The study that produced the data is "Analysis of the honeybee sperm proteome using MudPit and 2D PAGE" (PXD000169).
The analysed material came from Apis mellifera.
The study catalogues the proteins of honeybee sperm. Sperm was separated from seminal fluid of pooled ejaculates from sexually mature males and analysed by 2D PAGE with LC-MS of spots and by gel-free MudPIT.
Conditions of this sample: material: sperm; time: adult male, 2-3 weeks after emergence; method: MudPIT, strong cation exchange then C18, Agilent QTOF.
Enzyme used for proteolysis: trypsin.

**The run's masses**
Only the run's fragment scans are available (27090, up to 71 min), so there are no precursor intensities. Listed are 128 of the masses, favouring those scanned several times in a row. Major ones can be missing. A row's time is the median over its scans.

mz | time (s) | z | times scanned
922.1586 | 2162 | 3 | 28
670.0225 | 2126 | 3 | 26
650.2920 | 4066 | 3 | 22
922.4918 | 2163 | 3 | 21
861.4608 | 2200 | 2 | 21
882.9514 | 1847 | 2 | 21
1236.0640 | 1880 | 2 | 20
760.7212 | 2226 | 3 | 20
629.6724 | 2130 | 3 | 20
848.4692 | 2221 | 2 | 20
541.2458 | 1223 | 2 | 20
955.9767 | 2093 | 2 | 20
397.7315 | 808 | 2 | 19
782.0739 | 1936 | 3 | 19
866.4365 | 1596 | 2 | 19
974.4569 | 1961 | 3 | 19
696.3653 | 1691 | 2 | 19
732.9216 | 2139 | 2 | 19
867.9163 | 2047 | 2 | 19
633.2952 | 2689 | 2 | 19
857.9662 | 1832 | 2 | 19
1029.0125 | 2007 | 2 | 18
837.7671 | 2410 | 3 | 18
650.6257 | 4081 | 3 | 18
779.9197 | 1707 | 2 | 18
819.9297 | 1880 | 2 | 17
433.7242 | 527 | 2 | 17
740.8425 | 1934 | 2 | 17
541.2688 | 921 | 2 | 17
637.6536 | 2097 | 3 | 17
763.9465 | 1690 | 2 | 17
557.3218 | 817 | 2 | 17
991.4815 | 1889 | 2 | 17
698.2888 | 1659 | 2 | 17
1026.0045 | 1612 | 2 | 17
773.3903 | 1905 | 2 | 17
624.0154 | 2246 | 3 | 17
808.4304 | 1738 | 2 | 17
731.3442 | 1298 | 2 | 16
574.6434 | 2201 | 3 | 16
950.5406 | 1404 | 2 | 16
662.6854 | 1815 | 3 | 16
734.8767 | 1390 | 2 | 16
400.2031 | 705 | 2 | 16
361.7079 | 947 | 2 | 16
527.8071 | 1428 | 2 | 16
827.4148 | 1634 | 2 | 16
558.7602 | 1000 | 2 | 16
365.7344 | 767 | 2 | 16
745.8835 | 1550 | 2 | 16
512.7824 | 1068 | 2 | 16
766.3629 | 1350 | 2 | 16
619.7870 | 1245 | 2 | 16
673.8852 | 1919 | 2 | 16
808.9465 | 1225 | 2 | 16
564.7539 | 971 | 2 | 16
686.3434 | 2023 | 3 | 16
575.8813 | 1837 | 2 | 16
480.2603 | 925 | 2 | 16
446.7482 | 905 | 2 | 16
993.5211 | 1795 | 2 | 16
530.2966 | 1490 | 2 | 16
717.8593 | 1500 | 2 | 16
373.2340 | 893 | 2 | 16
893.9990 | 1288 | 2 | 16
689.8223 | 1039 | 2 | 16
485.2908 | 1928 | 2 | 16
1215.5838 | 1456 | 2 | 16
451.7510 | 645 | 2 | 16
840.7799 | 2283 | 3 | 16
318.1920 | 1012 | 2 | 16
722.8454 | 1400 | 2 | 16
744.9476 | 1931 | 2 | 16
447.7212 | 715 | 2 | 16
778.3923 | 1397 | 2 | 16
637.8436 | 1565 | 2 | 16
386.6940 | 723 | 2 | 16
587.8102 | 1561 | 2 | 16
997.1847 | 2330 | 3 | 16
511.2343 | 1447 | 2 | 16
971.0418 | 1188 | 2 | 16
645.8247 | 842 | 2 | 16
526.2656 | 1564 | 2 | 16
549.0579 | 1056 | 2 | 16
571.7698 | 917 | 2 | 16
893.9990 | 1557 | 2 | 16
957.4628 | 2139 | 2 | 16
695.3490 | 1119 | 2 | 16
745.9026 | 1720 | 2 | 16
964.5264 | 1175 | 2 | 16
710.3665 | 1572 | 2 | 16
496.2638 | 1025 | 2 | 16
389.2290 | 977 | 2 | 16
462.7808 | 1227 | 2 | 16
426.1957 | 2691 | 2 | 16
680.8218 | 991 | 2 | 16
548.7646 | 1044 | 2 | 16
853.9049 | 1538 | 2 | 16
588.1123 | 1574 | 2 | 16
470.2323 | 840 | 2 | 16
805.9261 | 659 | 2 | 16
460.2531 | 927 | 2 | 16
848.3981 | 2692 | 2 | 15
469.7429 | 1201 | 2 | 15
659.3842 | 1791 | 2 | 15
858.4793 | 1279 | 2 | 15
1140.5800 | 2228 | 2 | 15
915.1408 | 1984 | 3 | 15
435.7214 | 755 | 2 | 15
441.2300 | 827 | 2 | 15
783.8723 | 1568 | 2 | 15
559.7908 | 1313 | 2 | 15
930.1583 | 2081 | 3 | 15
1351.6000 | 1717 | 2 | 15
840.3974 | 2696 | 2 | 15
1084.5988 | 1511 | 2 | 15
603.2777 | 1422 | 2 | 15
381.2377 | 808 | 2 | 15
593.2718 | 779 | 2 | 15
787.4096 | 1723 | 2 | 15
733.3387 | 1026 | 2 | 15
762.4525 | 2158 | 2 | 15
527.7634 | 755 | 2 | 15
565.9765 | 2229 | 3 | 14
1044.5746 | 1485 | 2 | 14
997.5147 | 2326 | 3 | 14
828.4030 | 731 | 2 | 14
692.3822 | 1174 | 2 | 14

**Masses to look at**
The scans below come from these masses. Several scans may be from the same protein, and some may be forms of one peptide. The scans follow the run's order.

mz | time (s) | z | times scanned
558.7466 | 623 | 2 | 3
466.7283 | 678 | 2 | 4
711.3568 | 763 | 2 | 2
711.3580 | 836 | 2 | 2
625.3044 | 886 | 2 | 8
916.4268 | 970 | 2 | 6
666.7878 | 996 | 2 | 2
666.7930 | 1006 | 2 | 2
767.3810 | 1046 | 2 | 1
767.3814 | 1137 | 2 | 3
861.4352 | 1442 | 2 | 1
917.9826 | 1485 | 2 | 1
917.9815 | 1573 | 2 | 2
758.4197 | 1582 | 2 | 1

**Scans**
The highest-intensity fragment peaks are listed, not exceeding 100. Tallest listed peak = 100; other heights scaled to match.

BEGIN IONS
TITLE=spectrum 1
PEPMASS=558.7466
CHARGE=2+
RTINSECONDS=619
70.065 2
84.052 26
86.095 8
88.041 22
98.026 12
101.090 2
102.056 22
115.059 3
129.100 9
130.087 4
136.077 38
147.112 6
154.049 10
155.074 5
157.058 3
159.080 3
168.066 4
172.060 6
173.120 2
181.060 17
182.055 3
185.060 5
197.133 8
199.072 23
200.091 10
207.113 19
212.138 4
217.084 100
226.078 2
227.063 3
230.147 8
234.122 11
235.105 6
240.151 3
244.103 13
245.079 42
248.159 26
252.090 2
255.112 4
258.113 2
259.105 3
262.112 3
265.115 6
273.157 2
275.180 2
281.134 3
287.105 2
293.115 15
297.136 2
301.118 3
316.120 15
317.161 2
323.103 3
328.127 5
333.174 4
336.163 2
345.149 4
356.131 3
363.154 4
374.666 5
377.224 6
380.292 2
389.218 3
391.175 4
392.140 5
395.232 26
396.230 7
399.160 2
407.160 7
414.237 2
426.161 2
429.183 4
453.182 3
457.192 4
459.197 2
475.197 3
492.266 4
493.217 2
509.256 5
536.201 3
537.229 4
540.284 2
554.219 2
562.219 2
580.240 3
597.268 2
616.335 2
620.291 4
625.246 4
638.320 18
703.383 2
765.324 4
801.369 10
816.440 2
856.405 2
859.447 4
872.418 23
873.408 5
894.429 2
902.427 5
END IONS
Peak assignments: 147.112 is y1+, 248.159 is y2+, 395.232 is y3+, 509.256 is y4+, 638.320 is y5+, 801.369 is y6+, 872.418 is y7+, 245.079 is b2+, 316.120 is b3+, 129.100 is y1-H2O+, 130.087 is y1-NH3+, 230.147 is y2-H2O+, 377.224 is y3-H2O+, 620.291 is y5-H2O+, 227.063 is b2-H2O+, 88.041 is a1+, 217.084 is a2+, 207.113 is int(AY-CO), 235.105 is int(AY), 265.115 is int(YE-CO), 293.115 is int(YE), 407.160 is int(YEN), 554.219 is int(YENF), 102.056 is imm E, 136.077 is imm Y, 396.230 is y3+ isotope, 873.408 is y7+ isotope
Proposed peptides:
- DEAYENFTK (99%)
Source protein: arginine kinase (LOC409807, A0A7M7MX39)

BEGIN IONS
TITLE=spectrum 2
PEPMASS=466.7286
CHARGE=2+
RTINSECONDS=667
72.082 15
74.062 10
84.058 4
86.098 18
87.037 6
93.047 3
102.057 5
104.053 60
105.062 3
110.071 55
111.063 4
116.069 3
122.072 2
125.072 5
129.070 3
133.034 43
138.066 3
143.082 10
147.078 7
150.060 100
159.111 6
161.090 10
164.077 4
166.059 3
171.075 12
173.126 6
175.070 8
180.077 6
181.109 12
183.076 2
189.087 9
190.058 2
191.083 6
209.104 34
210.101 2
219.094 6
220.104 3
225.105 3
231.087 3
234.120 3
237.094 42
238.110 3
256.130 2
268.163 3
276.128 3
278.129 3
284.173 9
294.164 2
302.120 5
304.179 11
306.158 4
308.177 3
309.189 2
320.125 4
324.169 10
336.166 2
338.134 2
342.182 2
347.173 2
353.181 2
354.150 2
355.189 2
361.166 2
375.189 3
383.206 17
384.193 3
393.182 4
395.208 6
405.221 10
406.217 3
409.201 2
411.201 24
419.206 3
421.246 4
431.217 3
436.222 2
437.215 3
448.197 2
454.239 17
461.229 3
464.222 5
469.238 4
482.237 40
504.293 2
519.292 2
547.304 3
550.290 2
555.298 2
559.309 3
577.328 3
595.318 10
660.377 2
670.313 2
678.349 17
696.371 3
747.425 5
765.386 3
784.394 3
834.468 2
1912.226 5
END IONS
Peak assignments: no ion series assigned
Proposed peptides: no confident match

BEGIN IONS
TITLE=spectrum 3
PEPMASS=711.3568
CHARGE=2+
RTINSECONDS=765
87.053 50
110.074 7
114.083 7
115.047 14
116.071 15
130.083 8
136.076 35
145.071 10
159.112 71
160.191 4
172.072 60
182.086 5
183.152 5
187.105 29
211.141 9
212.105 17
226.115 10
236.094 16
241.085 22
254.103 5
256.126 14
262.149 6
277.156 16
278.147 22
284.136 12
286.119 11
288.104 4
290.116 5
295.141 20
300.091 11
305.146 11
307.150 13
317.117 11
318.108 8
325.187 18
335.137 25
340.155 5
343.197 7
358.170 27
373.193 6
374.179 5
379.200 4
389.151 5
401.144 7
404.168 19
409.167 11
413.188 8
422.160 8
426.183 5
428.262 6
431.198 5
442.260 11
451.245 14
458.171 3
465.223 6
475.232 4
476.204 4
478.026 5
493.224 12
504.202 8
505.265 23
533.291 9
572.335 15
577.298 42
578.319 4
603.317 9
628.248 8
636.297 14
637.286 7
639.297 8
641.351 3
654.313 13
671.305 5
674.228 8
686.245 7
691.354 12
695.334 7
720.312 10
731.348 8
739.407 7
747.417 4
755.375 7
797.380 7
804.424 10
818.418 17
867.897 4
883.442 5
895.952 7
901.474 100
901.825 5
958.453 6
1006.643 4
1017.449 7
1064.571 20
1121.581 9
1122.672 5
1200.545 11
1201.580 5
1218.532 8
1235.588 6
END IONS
Peak assignments: 379.200 is y3+, 577.298 is y5+, 691.354 is y6+, 804.424 is y7+, 901.474 is y8+, 451.245 is y8++, 1064.571 is y9+, 1121.581 is y10+, 1235.588 is y11+, 187.105 is b2+, 358.170 is b4+, 731.348 is b7+, 130.083 is y1-NH3+, 883.442 is y8-H2O+, 1218.532 is y11-NH3+, 340.155 is b4-H2O+, 504.202 is b5-NH3+, 159.112 is a2+, 325.187 is int(PLN), 335.137 is int(NGY), 431.198 is int(PTMT), 87.053 is imm N, 136.076 is imm Y
Proposed peptides:
- SVNGYPLNPTMTK (99%)
Source protein: arginine kinase (LOC409807, A0A7M7MX39)

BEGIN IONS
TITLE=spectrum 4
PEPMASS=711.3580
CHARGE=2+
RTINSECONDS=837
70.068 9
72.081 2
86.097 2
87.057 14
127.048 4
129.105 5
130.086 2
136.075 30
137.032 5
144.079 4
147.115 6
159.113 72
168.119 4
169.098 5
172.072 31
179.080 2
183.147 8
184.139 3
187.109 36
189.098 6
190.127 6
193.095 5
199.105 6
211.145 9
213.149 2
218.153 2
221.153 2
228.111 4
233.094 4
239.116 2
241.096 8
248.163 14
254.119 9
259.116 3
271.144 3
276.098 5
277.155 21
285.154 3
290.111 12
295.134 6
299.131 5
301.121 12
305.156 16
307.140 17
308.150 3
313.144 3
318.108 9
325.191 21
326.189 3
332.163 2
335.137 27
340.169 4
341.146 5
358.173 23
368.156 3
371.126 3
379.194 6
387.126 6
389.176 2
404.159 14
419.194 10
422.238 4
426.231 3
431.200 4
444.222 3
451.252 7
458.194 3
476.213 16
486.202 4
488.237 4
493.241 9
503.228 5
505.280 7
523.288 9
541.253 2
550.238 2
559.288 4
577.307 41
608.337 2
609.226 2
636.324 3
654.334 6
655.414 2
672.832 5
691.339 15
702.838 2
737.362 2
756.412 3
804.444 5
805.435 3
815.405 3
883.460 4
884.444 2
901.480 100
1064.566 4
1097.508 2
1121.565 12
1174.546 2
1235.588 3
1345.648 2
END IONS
Same precursor as scan 3. The peaks in common include scan 3's y3+, y5+, y6+, y8+, y8++, y9+, y10+ and y11+.
Peak assignments: 147.115 is y1+, 248.163 is y2+, 379.194 is y3+, 577.307 is y5+, 691.339 is y6+, 804.444 is y7+, 901.480 is y8+, 451.252 is y8++, 1064.566 is y9+, 1121.565 is y10+, 1235.588 is y11+, 187.109 is b2+, 358.173 is b4+, 1174.546 is b11+, 129.105 is y1-H2O+, 130.086 is y1-NH3+, 559.288 is y5-H2O+, 883.460 is y8-H2O+, 884.444 is y8-NH3+, 169.098 is b2-H2O+, 340.169 is b4-H2O+, 341.146 is b4-NH3+, 503.228 is b5-H2O+, 159.113 is a2+, 702.838 is p-NH3++, 144.079 is int(NG-CO), 172.072 is int(NG), 183.147 is int(PL-CO), 199.105 is int(PT), 211.145 is int(PL), 233.094 is int(TM), 271.144 is int(VNG), 325.191 is int(PLN), 335.137 is int(NGY), 422.238 is int(PLNP), 426.231 is int(LNPT), 431.200 is int(PTMT), 523.288 is int(PLNPT), 654.334 is int(PLNPTM), 70.068 is imm P, 72.081 is imm V, 86.097 is imm L/I, 87.057 is imm N, 136.075 is imm Y, 326.189 is int(PLN) isotope, 805.435 is y7+ isotope
Proposed peptides:
- SVNGYPLNPTMTK (99%)
Source protein: arginine kinase (LOC409807, A0A7M7MX39)

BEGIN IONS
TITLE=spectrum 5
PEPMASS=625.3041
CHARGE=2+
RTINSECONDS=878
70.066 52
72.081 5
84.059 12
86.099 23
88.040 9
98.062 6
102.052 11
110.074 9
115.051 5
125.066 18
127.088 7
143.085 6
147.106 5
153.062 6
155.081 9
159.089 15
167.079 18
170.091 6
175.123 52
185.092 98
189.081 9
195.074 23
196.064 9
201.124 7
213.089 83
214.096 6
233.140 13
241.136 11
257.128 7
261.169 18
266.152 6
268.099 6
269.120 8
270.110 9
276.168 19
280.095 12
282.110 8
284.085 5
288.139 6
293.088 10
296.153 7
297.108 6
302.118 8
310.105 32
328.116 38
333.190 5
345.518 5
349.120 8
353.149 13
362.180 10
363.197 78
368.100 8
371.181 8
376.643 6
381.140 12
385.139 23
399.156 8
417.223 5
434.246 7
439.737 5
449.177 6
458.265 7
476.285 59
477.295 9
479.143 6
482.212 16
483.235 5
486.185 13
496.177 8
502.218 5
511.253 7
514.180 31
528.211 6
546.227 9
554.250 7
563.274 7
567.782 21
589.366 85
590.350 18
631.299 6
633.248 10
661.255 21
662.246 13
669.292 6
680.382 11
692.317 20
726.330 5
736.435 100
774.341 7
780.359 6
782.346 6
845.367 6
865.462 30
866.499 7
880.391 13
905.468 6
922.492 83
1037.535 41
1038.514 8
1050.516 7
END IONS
Peak assignments: 175.123 is y1+, 276.168 is y2+, 363.197 is y3+, 476.285 is y4+, 589.366 is y5+, 736.435 is y6+, 865.462 is y7+, 922.492 is y8+, 1037.535 is y9+, 567.782 is y10++, 213.089 is b2+, 328.116 is b3+, 385.139 is b4+, 514.180 is b5+, 661.255 is b6+, 774.341 is b7+, 458.265 is y4-H2O+, 905.468 is y8-NH3+, 195.074 is b2-H2O+, 310.105 is b3-H2O+, 496.177 is b5-H2O+, 88.040 is a1+, 185.092 is a2+, 486.185 is a5+, 633.248 is a6+, 201.124 is int(IS), 270.110 is int(PDG), 399.156 is int(PDGE), 546.227 is int(PDGEF), 70.066 is imm P, 86.099 is imm L/I, 102.052 is imm E, 214.096 is b2+ isotope, 477.295 is y4+ isotope
Proposed peptides:
- DPDGEFIISTR (99%)
Source protein: arginine kinase (LOC409807, A0A7M7MX39)

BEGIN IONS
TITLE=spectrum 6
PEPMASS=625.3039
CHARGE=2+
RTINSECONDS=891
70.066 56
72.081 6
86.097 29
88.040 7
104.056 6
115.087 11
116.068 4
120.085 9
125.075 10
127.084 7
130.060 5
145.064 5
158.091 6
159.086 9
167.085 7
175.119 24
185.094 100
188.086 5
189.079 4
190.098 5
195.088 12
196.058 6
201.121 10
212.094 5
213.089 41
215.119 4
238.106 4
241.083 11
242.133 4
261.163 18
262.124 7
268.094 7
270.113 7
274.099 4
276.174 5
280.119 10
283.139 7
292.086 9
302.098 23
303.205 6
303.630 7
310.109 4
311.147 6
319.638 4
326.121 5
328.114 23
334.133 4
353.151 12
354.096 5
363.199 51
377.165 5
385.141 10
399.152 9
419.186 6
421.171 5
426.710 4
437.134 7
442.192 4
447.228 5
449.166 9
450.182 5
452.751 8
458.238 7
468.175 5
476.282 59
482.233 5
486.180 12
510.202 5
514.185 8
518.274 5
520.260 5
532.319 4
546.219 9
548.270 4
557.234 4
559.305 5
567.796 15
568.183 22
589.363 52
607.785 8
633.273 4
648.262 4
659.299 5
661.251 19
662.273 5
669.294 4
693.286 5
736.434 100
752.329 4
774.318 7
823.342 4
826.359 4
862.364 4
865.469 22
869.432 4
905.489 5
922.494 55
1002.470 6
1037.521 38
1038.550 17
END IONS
The same precursor as scan 5 and at about the same time. The peaks in common include that scan's y3+, y4+, y5+, y6+, y7+, y8+, y9+ and y10++.
Peak assignments: 175.119 is y1+, 276.174 is y2+, 363.199 is y3+, 476.282 is y4+, 589.363 is y5+, 736.434 is y6+, 865.469 is y7+, 922.494 is y8+, 1037.521 is y9+, 567.796 is y10++, 213.089 is b2+, 328.114 is b3+, 385.141 is b4+, 514.185 is b5+, 661.251 is b6+, 774.318 is b7+, 158.091 is y1-NH3+, 905.489 is y8-NH3+, 452.751 is y8-H2O++, 310.109 is b3-H2O+, 869.432 is b8-H2O+, 88.040 is a1+, 185.094 is a2+, 486.180 is a5+, 201.121 is int(IS), 261.163 is int(FI), 270.113 is int(PDG), 302.098 is int(DGE), 399.152 is int(PDGE), 447.228 is int(GEFI), 449.166 is int(DGEF), 546.219 is int(PDGEF), 659.299 is int(PDGEFI), 70.066 is imm P, 86.097 is imm L/I
Proposed peptides:
- DPDGEFIISTR (99%)
Source protein: arginine kinase (LOC409807, A0A7M7MX39)

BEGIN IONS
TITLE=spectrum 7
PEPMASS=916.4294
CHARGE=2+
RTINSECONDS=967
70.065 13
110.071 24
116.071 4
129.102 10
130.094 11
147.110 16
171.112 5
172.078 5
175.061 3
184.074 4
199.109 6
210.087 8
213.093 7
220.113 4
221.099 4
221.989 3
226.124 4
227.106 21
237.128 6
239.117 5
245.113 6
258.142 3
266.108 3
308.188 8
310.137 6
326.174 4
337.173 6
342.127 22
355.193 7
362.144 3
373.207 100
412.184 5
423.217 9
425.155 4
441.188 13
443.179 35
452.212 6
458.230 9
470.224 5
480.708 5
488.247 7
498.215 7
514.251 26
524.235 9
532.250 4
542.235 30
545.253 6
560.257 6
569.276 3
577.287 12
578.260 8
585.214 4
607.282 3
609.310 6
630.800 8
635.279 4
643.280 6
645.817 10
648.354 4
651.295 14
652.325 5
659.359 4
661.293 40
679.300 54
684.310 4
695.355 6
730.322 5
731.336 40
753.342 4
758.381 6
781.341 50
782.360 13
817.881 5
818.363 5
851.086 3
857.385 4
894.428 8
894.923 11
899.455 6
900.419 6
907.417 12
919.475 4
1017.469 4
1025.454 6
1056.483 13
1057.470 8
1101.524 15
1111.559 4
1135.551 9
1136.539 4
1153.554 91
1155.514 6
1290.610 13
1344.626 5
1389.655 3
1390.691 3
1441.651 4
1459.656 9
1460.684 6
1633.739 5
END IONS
Peak assignments: 147.110 is y1+, 373.207 is y3+, 488.247 is y4+, 545.253 is y5+, 731.336 is y6+, 1056.483 is y9+, 1153.554 is y10+, 577.287 is y10++, 1290.610 is y11+, 645.817 is y11++, 1389.655 is y12+, 695.355 is y12++, 1633.739 is y14+, 199.109 is b2+, 443.179 is b4+, 542.235 is b5+, 679.300 is b6+, 1101.524 is b10+, 1344.626 is b12+, 1459.656 is b13+, 730.322 is b13++, 129.102 is y1-H2O+, 258.142 is y2-H2O+, 355.193 is y3-H2O+, 470.224 is y4-H2O+, 1135.551 is y10-H2O+, 1136.539 is y10-NH3+, 857.385 is y15-NH3++, 310.137 is b3-H2O+, 425.155 is b4-H2O+, 524.235 is b5-H2O+, 661.293 is b6-H2O+, 635.279 is b11-H2O++, 1441.651 is b13-H2O+, 171.112 is a2+, 514.251 is a5+, 907.417 is p-H2O++, 227.106 is int(PE), 326.174 is int(PLD), 342.127 is int(PED), 423.217 is int(PPLD), 569.276 is int(PLDWG), 578.260 is int(PEDVH), 609.310 is int(PPLDW), 70.065 is imm P, 110.071 is imm H, 1057.470 is y9+ isotope
Proposed peptides:
- TPEDVHPPLDWGDPEK (99%)
Source protein: arginine kinase (LOC409807, A0A7M7MX39)

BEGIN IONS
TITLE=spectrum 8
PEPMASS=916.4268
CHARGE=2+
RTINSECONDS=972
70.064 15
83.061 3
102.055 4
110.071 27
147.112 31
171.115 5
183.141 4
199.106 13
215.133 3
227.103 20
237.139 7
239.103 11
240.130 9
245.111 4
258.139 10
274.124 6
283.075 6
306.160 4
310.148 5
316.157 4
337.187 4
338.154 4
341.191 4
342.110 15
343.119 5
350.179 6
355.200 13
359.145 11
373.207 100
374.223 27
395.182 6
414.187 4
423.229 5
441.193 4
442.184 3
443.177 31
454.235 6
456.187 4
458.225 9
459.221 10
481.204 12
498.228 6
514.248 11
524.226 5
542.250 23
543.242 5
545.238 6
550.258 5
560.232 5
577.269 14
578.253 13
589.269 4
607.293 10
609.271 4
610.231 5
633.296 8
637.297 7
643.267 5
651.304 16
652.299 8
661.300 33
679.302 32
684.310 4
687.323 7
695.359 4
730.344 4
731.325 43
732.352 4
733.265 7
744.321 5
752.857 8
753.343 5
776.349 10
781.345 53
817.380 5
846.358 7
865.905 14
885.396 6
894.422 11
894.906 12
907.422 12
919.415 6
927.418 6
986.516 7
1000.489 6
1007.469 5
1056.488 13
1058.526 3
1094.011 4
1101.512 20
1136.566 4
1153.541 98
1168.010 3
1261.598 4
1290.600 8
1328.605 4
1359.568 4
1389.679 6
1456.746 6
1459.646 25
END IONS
Same precursor as scan 7 and at about the same time. Recurring here: scan 7's y1+, y3+, y6+, y9+, y10+, y11+, y12+ and y12++.
Peak assignments: 147.112 is y1+, 373.207 is y3+, 545.238 is y5+, 731.325 is y6+, 846.358 is y7+, 1056.488 is y9+, 1153.541 is y10+, 577.269 is y10++, 1290.600 is y11+, 1389.679 is y12+, 695.359 is y12++, 752.857 is y13++, 817.380 is y14++, 865.905 is y15++, 199.106 is b2+, 443.177 is b4+, 542.250 is b5+, 679.302 is b6+, 776.349 is b7+, 986.516 is b9+, 1101.512 is b10+, 1459.646 is b13+, 730.344 is b13++, 258.139 is y2-H2O+, 355.200 is y3-H2O+, 637.297 is y11-NH3++, 744.321 is y13-NH3++, 310.148 is b3-H2O+, 524.226 is b5-H2O+, 661.300 is b6-H2O+, 171.115 is a2+, 514.248 is a5+, 651.304 is a6+, 907.422 is p-H2O++, 227.103 is int(PE), 423.229 is int(PPLD), 441.193 is int(PEDV), 456.187 is int(WGDP), 481.204 is int(EDVH), 578.253 is int(PEDVH), 70.064 is imm P, 102.055 is imm E, 110.071 is imm H, 652.299 is a6+ isotope
Proposed peptides:
- TPEDVHPPLDWGDPEK (99%)
Source protein: arginine kinase (LOC409807, A0A7M7MX39)

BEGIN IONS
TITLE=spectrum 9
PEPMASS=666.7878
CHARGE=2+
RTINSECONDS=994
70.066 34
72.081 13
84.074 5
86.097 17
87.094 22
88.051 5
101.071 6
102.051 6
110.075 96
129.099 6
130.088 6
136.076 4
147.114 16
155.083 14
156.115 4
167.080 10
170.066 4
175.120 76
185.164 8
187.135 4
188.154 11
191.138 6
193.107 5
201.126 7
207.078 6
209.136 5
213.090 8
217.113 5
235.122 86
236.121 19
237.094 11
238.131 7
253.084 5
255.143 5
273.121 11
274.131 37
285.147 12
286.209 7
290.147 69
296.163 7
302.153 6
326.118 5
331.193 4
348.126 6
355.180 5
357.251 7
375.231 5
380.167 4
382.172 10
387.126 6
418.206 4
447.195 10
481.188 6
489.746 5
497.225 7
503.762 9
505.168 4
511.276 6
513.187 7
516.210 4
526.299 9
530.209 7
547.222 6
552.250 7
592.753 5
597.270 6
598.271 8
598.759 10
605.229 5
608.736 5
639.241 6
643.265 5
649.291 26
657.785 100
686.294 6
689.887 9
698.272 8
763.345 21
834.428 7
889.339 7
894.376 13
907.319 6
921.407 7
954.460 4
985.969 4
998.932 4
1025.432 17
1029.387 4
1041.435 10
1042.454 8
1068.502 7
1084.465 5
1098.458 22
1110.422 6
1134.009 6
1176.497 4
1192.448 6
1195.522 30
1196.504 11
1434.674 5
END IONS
Peak assignments: 175.120 is y1+, 290.147 is y2+, 552.250 is y4+, 649.291 is y5+, 763.345 is y6+, 382.172 is y6++, 894.376 is y7+, 1041.435 is y8+, 1098.458 is y9+, 1195.522 is y10+, 598.271 is y10++, 235.122 is b2+, 273.121 is y2-NH3+, 217.113 is b2-H2O+, 274.131 is b3-H2O+, 1025.432 is b9-H2O+, 110.075 is a1+, 657.785 is p-H2O++, 155.083 is int(PG), 302.153 is int(PGF), 70.066 is imm P, 236.121 is b2+ isotope, 1042.454 is y8+ isotope
Proposed peptides:
- HPGFMNPFDDR (99%)
Source protein: arginine kinase (LOC409807, A0A7M7MX39)

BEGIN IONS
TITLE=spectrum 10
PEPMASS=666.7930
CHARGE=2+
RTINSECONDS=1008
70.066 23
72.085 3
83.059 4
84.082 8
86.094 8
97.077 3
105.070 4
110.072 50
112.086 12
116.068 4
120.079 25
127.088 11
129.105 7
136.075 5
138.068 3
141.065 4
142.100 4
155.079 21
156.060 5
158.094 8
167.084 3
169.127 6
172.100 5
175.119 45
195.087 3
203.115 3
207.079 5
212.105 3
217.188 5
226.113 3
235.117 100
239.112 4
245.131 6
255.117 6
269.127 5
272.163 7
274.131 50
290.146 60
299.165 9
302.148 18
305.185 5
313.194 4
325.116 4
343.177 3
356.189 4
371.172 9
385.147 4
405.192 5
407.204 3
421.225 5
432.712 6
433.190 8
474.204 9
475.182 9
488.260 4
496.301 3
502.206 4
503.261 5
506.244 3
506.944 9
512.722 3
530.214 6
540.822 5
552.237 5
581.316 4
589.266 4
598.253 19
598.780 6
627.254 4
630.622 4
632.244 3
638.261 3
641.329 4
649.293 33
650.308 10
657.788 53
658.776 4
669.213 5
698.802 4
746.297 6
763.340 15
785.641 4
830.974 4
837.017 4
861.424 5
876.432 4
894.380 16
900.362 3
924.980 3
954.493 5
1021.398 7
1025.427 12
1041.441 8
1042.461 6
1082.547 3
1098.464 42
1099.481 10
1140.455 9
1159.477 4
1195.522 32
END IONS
The same precursor as scan 9 and at about the same time. The peaks in common include scan 9's y2+, y4+, y5+, y6+, y7+, y8+, y9+ and y10+.
Peak assignments: 175.119 is y1+, 290.146 is y2+, 552.237 is y4+, 649.293 is y5+, 763.340 is y6+, 894.380 is y7+, 1041.441 is y8+, 1098.464 is y9+, 1195.522 is y10+, 598.253 is y10++, 235.117 is b2+, 158.094 is y1-NH3+, 746.297 is y6-NH3+, 512.722 is y8-NH3++, 589.266 is y10-H2O++, 274.131 is b3-H2O+, 1025.427 is b9-H2O+, 1140.455 is b10-H2O+, 657.788 is p-H2O++, 127.088 is int(PG-CO), 155.079 is int(PG), 212.105 is int(NP), 245.131 is int(PF), 302.148 is int(PGF), 433.190 is int(PGFM), 474.204 is int(NPFD), 475.182 is int(PFDD), 70.066 is imm P, 110.072 is imm H, 112.086 is imm R-NH3, 120.079 is imm F, 1042.461 is y8+ isotope, 1099.481 is y9+ isotope
Proposed peptides:
- HPGFMNPFDDR (99%)
Source protein: arginine kinase (LOC409807, A0A7M7MX39)

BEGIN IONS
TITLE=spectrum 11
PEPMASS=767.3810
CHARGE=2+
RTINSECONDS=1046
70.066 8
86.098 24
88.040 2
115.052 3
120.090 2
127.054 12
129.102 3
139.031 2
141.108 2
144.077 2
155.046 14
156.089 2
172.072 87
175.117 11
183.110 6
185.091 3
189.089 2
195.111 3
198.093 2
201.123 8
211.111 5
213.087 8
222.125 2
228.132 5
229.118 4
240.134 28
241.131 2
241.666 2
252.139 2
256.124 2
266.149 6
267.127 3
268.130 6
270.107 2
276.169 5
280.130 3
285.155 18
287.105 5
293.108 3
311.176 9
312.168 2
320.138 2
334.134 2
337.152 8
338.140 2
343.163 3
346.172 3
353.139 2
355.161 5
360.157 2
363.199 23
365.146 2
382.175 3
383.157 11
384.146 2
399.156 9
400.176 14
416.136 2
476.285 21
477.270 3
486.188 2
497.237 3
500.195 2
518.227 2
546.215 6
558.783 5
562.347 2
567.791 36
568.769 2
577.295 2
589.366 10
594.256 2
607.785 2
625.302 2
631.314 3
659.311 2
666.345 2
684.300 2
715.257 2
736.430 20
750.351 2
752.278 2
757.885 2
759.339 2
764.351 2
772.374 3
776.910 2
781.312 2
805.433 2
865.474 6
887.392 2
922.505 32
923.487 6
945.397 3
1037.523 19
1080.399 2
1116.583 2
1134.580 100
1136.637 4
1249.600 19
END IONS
Compared with scan 5, this peptide measures about 284.15 Da heavier. Shared peaks include scan 5's y3+, y4+, y5+, y6+, y7+, y8+, y9+ and y10++. Moved by the same mass: that scan's b2+ to 497.237 (b5+ here), b6+ to 945.397 (b9+ here).
Peak assignments: 175.117 is y1+, 276.169 is y2+, 363.199 is y3+, 476.285 is y4+, 589.366 is y5+, 736.430 is y6+, 865.474 is y7+, 922.505 is y8+, 1037.523 is y9+, 1134.580 is y10+, 567.791 is y10++, 1249.600 is y11+, 625.302 is y11++, 172.072 is b2+, 285.155 is b3+, 400.176 is b4+, 497.237 is b5+, 945.397 is b9+, 346.172 is y3-NH3+, 1116.583 is y10-H2O+, 558.783 is y10-H2O++, 155.046 is b2-NH3+, 268.130 is b3-NH3+, 382.175 is b4-H2O+, 383.157 is b4-NH3+, 594.256 is b6-H2O+, 781.312 is b8-NH3+, 144.077 is a2+, 183.110 is int(IS-H2O), 185.091 is int(DP-CO), 189.089 is int(ST), 201.123 is int(IS), 213.087 is int(DP), 228.132 is int(NL), 229.118 is int(LD), 270.107 is int(PDG), 334.134 is int(GEF), 343.163 is int(NLD), 399.156 is int(PDGE), 546.215 is int(PDGEF), 659.311 is int(PDGEFI), 70.066 is imm P, 86.098 is imm L/I, 88.040 is imm D
Proposed peptides:
- GNLDPDGEFIISTR (99%)
Source protein: arginine kinase (LOC409807, A0A7M7MX39)

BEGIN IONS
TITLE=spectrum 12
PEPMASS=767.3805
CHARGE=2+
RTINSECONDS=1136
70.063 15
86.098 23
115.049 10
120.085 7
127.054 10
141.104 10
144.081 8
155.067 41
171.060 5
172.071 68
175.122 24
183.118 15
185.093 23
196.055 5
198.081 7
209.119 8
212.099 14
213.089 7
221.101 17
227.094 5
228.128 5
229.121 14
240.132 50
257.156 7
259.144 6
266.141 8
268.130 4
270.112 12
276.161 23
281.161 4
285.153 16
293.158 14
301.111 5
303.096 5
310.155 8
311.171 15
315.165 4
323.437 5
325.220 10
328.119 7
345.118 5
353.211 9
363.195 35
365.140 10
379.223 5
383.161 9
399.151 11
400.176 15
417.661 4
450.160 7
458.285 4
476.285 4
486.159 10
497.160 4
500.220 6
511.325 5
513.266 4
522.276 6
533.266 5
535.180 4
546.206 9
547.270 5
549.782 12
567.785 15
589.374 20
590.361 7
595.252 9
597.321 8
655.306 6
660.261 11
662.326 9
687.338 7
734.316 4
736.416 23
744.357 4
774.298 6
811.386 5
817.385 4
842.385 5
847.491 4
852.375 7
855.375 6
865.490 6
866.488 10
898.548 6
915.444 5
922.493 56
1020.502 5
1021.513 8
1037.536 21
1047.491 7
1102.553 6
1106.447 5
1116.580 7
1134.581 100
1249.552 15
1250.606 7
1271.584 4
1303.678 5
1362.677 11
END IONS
Same precursor as scan 11. The peaks in common include scan 11's y4+, y5+, y6+, y7+, y8+, y9+, y10+ and y10++.
Peak assignments: 175.122 is y1+, 276.161 is y2+, 363.195 is y3+, 476.285 is y4+, 589.374 is y5+, 736.416 is y6+, 865.490 is y7+, 922.493 is y8+, 1037.536 is y9+, 1134.581 is y10+, 567.785 is y10++, 1249.552 is y11+, 1362.677 is y12+, 172.071 is b2+, 285.153 is b3+, 400.176 is b4+, 259.144 is y2-NH3+, 458.285 is y4-H2O+, 847.491 is y7-H2O+, 1020.502 is y9-NH3+, 1116.580 is y10-H2O+, 268.130 is b3-NH3+, 383.161 is b4-NH3+, 595.252 is b6-NH3+, 144.081 is a2+, 257.156 is a3+, 185.093 is int(DP-CO), 213.089 is int(DP), 229.121 is int(LD), 270.112 is int(PDG), 399.151 is int(PDGE), 70.063 is imm P, 86.098 is imm L/I
Proposed peptides:
- GNLDPDGEFIISTR (99%)
Source protein: arginine kinase (LOC409807, A0A7M7MX39)

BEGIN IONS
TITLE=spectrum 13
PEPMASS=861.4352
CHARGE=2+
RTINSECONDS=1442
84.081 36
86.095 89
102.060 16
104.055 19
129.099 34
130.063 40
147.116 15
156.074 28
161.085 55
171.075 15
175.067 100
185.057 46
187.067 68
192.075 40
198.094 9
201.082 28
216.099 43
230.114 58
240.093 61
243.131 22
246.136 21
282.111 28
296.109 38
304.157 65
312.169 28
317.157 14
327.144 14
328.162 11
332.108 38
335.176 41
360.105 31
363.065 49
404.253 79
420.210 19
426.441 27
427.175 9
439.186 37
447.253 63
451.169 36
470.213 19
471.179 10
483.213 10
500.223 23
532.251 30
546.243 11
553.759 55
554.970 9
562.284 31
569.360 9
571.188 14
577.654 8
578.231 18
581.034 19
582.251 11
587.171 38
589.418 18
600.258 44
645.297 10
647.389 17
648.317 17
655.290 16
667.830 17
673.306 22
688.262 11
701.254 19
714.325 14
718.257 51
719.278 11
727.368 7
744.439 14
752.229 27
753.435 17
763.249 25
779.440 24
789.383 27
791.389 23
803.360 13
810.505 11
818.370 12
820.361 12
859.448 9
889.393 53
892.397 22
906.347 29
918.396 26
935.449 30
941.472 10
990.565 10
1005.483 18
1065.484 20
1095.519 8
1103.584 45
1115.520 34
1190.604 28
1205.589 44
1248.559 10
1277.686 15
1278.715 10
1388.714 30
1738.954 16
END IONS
Peak assignments: 147.116 is y1+, 404.253 is y4+, 744.439 is y7+, 990.565 is y9+, 1103.584 is y10+, 1277.686 is y12+, 216.099 is b2+, 317.157 is b3+, 532.251 is b5+, 1190.604 is b11+, 1388.714 is y13-NH3+, 198.094 is b2-H2O+, 714.325 is b7-H2O+, 84.081 is imm K-NH3, 86.095 is imm L/I, 104.055 is imm M
Proposed peptides:
- TNTQSSLMDVIQSGLK (99%)
Source protein: arginine kinase (LOC409807, A0A7M7MX39)

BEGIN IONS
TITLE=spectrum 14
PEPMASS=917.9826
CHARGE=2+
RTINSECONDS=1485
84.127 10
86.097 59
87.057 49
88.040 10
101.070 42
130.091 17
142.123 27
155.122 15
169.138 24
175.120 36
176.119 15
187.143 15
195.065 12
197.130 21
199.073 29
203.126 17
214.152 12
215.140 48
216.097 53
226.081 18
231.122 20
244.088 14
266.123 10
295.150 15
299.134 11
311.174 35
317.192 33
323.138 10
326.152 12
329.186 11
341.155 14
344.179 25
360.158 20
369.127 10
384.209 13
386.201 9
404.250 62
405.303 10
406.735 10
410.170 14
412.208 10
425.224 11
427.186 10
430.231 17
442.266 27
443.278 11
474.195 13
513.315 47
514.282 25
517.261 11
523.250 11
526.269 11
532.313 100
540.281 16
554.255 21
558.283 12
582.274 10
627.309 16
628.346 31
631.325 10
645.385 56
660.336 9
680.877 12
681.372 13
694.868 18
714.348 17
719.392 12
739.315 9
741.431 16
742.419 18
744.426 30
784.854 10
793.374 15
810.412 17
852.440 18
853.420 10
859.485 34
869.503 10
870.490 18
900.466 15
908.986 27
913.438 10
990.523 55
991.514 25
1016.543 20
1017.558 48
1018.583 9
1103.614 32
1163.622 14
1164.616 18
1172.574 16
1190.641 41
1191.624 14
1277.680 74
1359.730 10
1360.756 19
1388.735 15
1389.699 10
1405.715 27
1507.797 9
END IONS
Against scan 13, the neutral mass is about 113.09 Da heavier. The peaks in common include scan 13's y4+ and y12+. Shifted by that mass: scan 13's b2+ to 329.186 (b3+ here).
Peak assignments: 404.250 is y4+, 532.313 is y5+, 645.385 is y6+, 859.485 is y8+, 990.523 is y9+, 1103.614 is y10+, 1190.641 is y11+, 1277.680 is y12+, 1405.715 is y13+, 215.140 is b2+, 329.186 is b3+, 430.231 is b4+, 558.283 is b5+, 130.091 is y1-NH3+, 514.282 is y5-H2O+, 1388.735 is y13-NH3+, 694.868 is y13-NH3++, 852.440 is y16-H2O++, 197.130 is b2-H2O+, 311.174 is b3-H2O+, 412.208 is b4-H2O+, 540.281 is b5-H2O+, 627.309 is b6-H2O+, 714.348 is b7-H2O+, 1172.574 is b11-H2O+, 187.143 is a2+, 908.986 is p-H2O++, 216.097 is int(TN), 386.201 is int(IQSG), 86.097 is imm L/I, 87.057 is imm N, 88.040 is imm D, 101.070 is imm Q, 991.514 is y9+ isotope
Proposed peptides:
- LTNTQSSLMDVIQSGLK (99%)
Source protein: arginine kinase (LOC409807, A0A7M7MX39)
Likely interfering peptide: VMENPVFFQLDAPAVR (2+), giving 175.120 is y1+, 360.158 is b3+, 474.195 is b4+, 513.315 is y5+, 628.346 is y6+, 741.431 is y7+, 1016.543 is y9+, 1163.622 is y10+, 1359.730 is y12+

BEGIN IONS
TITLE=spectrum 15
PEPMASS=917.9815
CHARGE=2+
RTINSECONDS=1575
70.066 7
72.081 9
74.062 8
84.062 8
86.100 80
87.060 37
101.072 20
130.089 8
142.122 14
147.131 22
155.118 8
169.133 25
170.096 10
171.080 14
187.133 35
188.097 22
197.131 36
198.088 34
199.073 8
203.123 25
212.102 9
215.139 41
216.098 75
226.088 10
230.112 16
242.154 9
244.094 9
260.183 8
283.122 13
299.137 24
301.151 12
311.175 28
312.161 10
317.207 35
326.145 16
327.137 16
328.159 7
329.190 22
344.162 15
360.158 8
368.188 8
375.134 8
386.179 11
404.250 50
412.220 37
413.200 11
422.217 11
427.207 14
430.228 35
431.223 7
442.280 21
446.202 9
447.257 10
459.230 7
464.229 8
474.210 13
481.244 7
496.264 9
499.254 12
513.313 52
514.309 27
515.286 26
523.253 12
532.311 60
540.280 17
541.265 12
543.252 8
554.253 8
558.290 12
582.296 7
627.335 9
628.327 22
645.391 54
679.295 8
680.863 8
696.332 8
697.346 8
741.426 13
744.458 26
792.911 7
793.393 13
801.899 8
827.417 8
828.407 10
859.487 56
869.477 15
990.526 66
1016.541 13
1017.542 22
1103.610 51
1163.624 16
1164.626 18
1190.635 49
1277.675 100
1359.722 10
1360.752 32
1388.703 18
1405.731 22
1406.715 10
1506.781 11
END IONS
Same precursor as scan 14, but 2 min later. Recurring here: scan 14's y5+, y6+, y8+, y9+, y10+, y11+, y12+ and y13+.
Peak assignments: 404.250 is y4+, 532.311 is y5+, 645.391 is y6+, 744.458 is y7+, 859.487 is y8+, 990.526 is y9+, 1103.610 is y10+, 1190.635 is y11+, 1277.675 is y12+, 1405.731 is y13+, 1506.781 is y14+, 215.139 is b2+, 430.228 is b4+, 558.290 is b5+, 515.286 is y5-NH3+, 1388.703 is y13-NH3+, 311.175 is b3-H2O+, 412.220 is b4-H2O+, 413.200 is b4-NH3+, 540.280 is b5-H2O+, 541.265 is b5-NH3+, 827.417 is b8-H2O+, 828.407 is b8-NH3+, 198.088 is int(TN-H2O), 212.102 is int(TQ-H2O), 216.098 is int(TN), 230.112 is int(TQ), 242.154 is int(IQ), 459.230 is int(LMDV), 72.081 is imm V, 74.062 is imm T, 101.072 is imm Q, 1406.715 is y13+ isotope
Proposed peptides:
- LTNTQSSLMDVIQSGLK (99%)
Source protein: arginine kinase (LOC409807, A0A7M7MX39)
Likely interfering peptide: VMENPVFFQLDAPAVR (2+), giving 360.158 is b3+, 442.280 is y4+, 513.313 is y5+, 741.426 is y7+, 869.477 is y8+, 1016.541 is y9+, 1163.624 is y10+, 1359.722 is y12+

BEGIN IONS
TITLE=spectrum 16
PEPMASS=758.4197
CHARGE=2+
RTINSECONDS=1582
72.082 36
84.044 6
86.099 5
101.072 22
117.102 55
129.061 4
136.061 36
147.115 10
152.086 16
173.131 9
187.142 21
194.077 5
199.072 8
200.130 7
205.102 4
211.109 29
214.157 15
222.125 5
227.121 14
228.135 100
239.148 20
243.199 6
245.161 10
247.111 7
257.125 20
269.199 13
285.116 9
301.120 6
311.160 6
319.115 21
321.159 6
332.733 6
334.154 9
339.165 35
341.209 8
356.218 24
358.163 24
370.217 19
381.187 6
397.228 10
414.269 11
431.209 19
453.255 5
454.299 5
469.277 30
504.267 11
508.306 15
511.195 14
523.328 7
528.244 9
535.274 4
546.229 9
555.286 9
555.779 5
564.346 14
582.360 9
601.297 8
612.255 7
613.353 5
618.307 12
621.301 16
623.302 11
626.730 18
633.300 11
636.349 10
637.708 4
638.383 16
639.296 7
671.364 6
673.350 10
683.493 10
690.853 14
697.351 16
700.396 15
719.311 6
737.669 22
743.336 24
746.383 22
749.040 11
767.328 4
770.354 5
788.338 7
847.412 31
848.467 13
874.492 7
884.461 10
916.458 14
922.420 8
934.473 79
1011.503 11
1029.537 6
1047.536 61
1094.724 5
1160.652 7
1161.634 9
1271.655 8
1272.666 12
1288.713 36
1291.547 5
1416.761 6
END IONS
Peak assignments: 147.115 is y1+, 504.267 is y4+, 633.300 is y5+, 746.383 is y6+, 847.412 is y7+, 934.473 is y8+, 1047.536 is y9+, 1160.652 is y10+, 1288.713 is y11+, 1416.761 is y12+, 228.135 is b2+, 469.277 is b4+, 582.360 is b5+, 916.458 is y8-H2O+, 1029.537 is y9-H2O+, 1271.655 is y11-NH3+, 636.349 is y11-NH3++, 700.396 is y12-NH3++, 211.109 is b2-NH3+, 339.165 is b3-NH3+, 564.346 is b5-H2O+, 358.163 is int(LED), 431.209 is int(STLE), 72.082 is imm V, 84.044 is imm E-H2O, 86.099 is imm L/I, 101.072 is imm Q, 1272.666 is y11-NH3+ isotope
Proposed peptides:
- VQQILSTLEDELK (99%)
Source protein: arginine kinase (LOC409807, A0A7M7MX39)

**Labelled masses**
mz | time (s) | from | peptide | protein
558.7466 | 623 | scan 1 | DEAYENFTK | arginine kinase (A0A7M7MX39)
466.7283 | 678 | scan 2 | unknown | -
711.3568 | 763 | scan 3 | SVNGYPLNPTMTK | arginine kinase (A0A7M7MX39)
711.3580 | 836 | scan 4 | SVNGYPLNPTMTK | arginine kinase (A0A7M7MX39)
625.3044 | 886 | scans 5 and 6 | DPDGEFIISTR | arginine kinase (A0A7M7MX39)
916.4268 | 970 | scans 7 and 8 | TPEDVHPPLDWGDPEK | arginine kinase (A0A7M7MX39)
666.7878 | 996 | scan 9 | HPGFMNPFDDR | arginine kinase (A0A7M7MX39)
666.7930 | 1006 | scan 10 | HPGFMNPFDDR | arginine kinase (A0A7M7MX39)
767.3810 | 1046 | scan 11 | GNLDPDGEFIISTR | arginine kinase (A0A7M7MX39)
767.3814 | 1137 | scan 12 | GNLDPDGEFIISTR | arginine kinase (A0A7M7MX39)
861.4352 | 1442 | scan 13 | TNTQSSLMDVIQSGLK | arginine kinase (A0A7M7MX39)
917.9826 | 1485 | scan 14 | LTNTQSSLMDVIQSGLK | arginine kinase (A0A7M7MX39)
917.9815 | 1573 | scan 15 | LTNTQSSLMDVIQSGLK | arginine kinase (A0A7M7MX39)
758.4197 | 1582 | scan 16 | VQQILSTLEDELK | arginine kinase (A0A7M7MX39)

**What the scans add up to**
- Scans 1, 3, 4, 5, 6, 7, 8, 9, 10, 11, 12, 13, 14, 15 and 16: 9 peptides of arginine kinase (LOC409807, A0A7M7MX39). These scans cover residues 14-24, 29-37, 60-76, 111-126, 128-141, 147-159 and 169-181 of its 377 residues.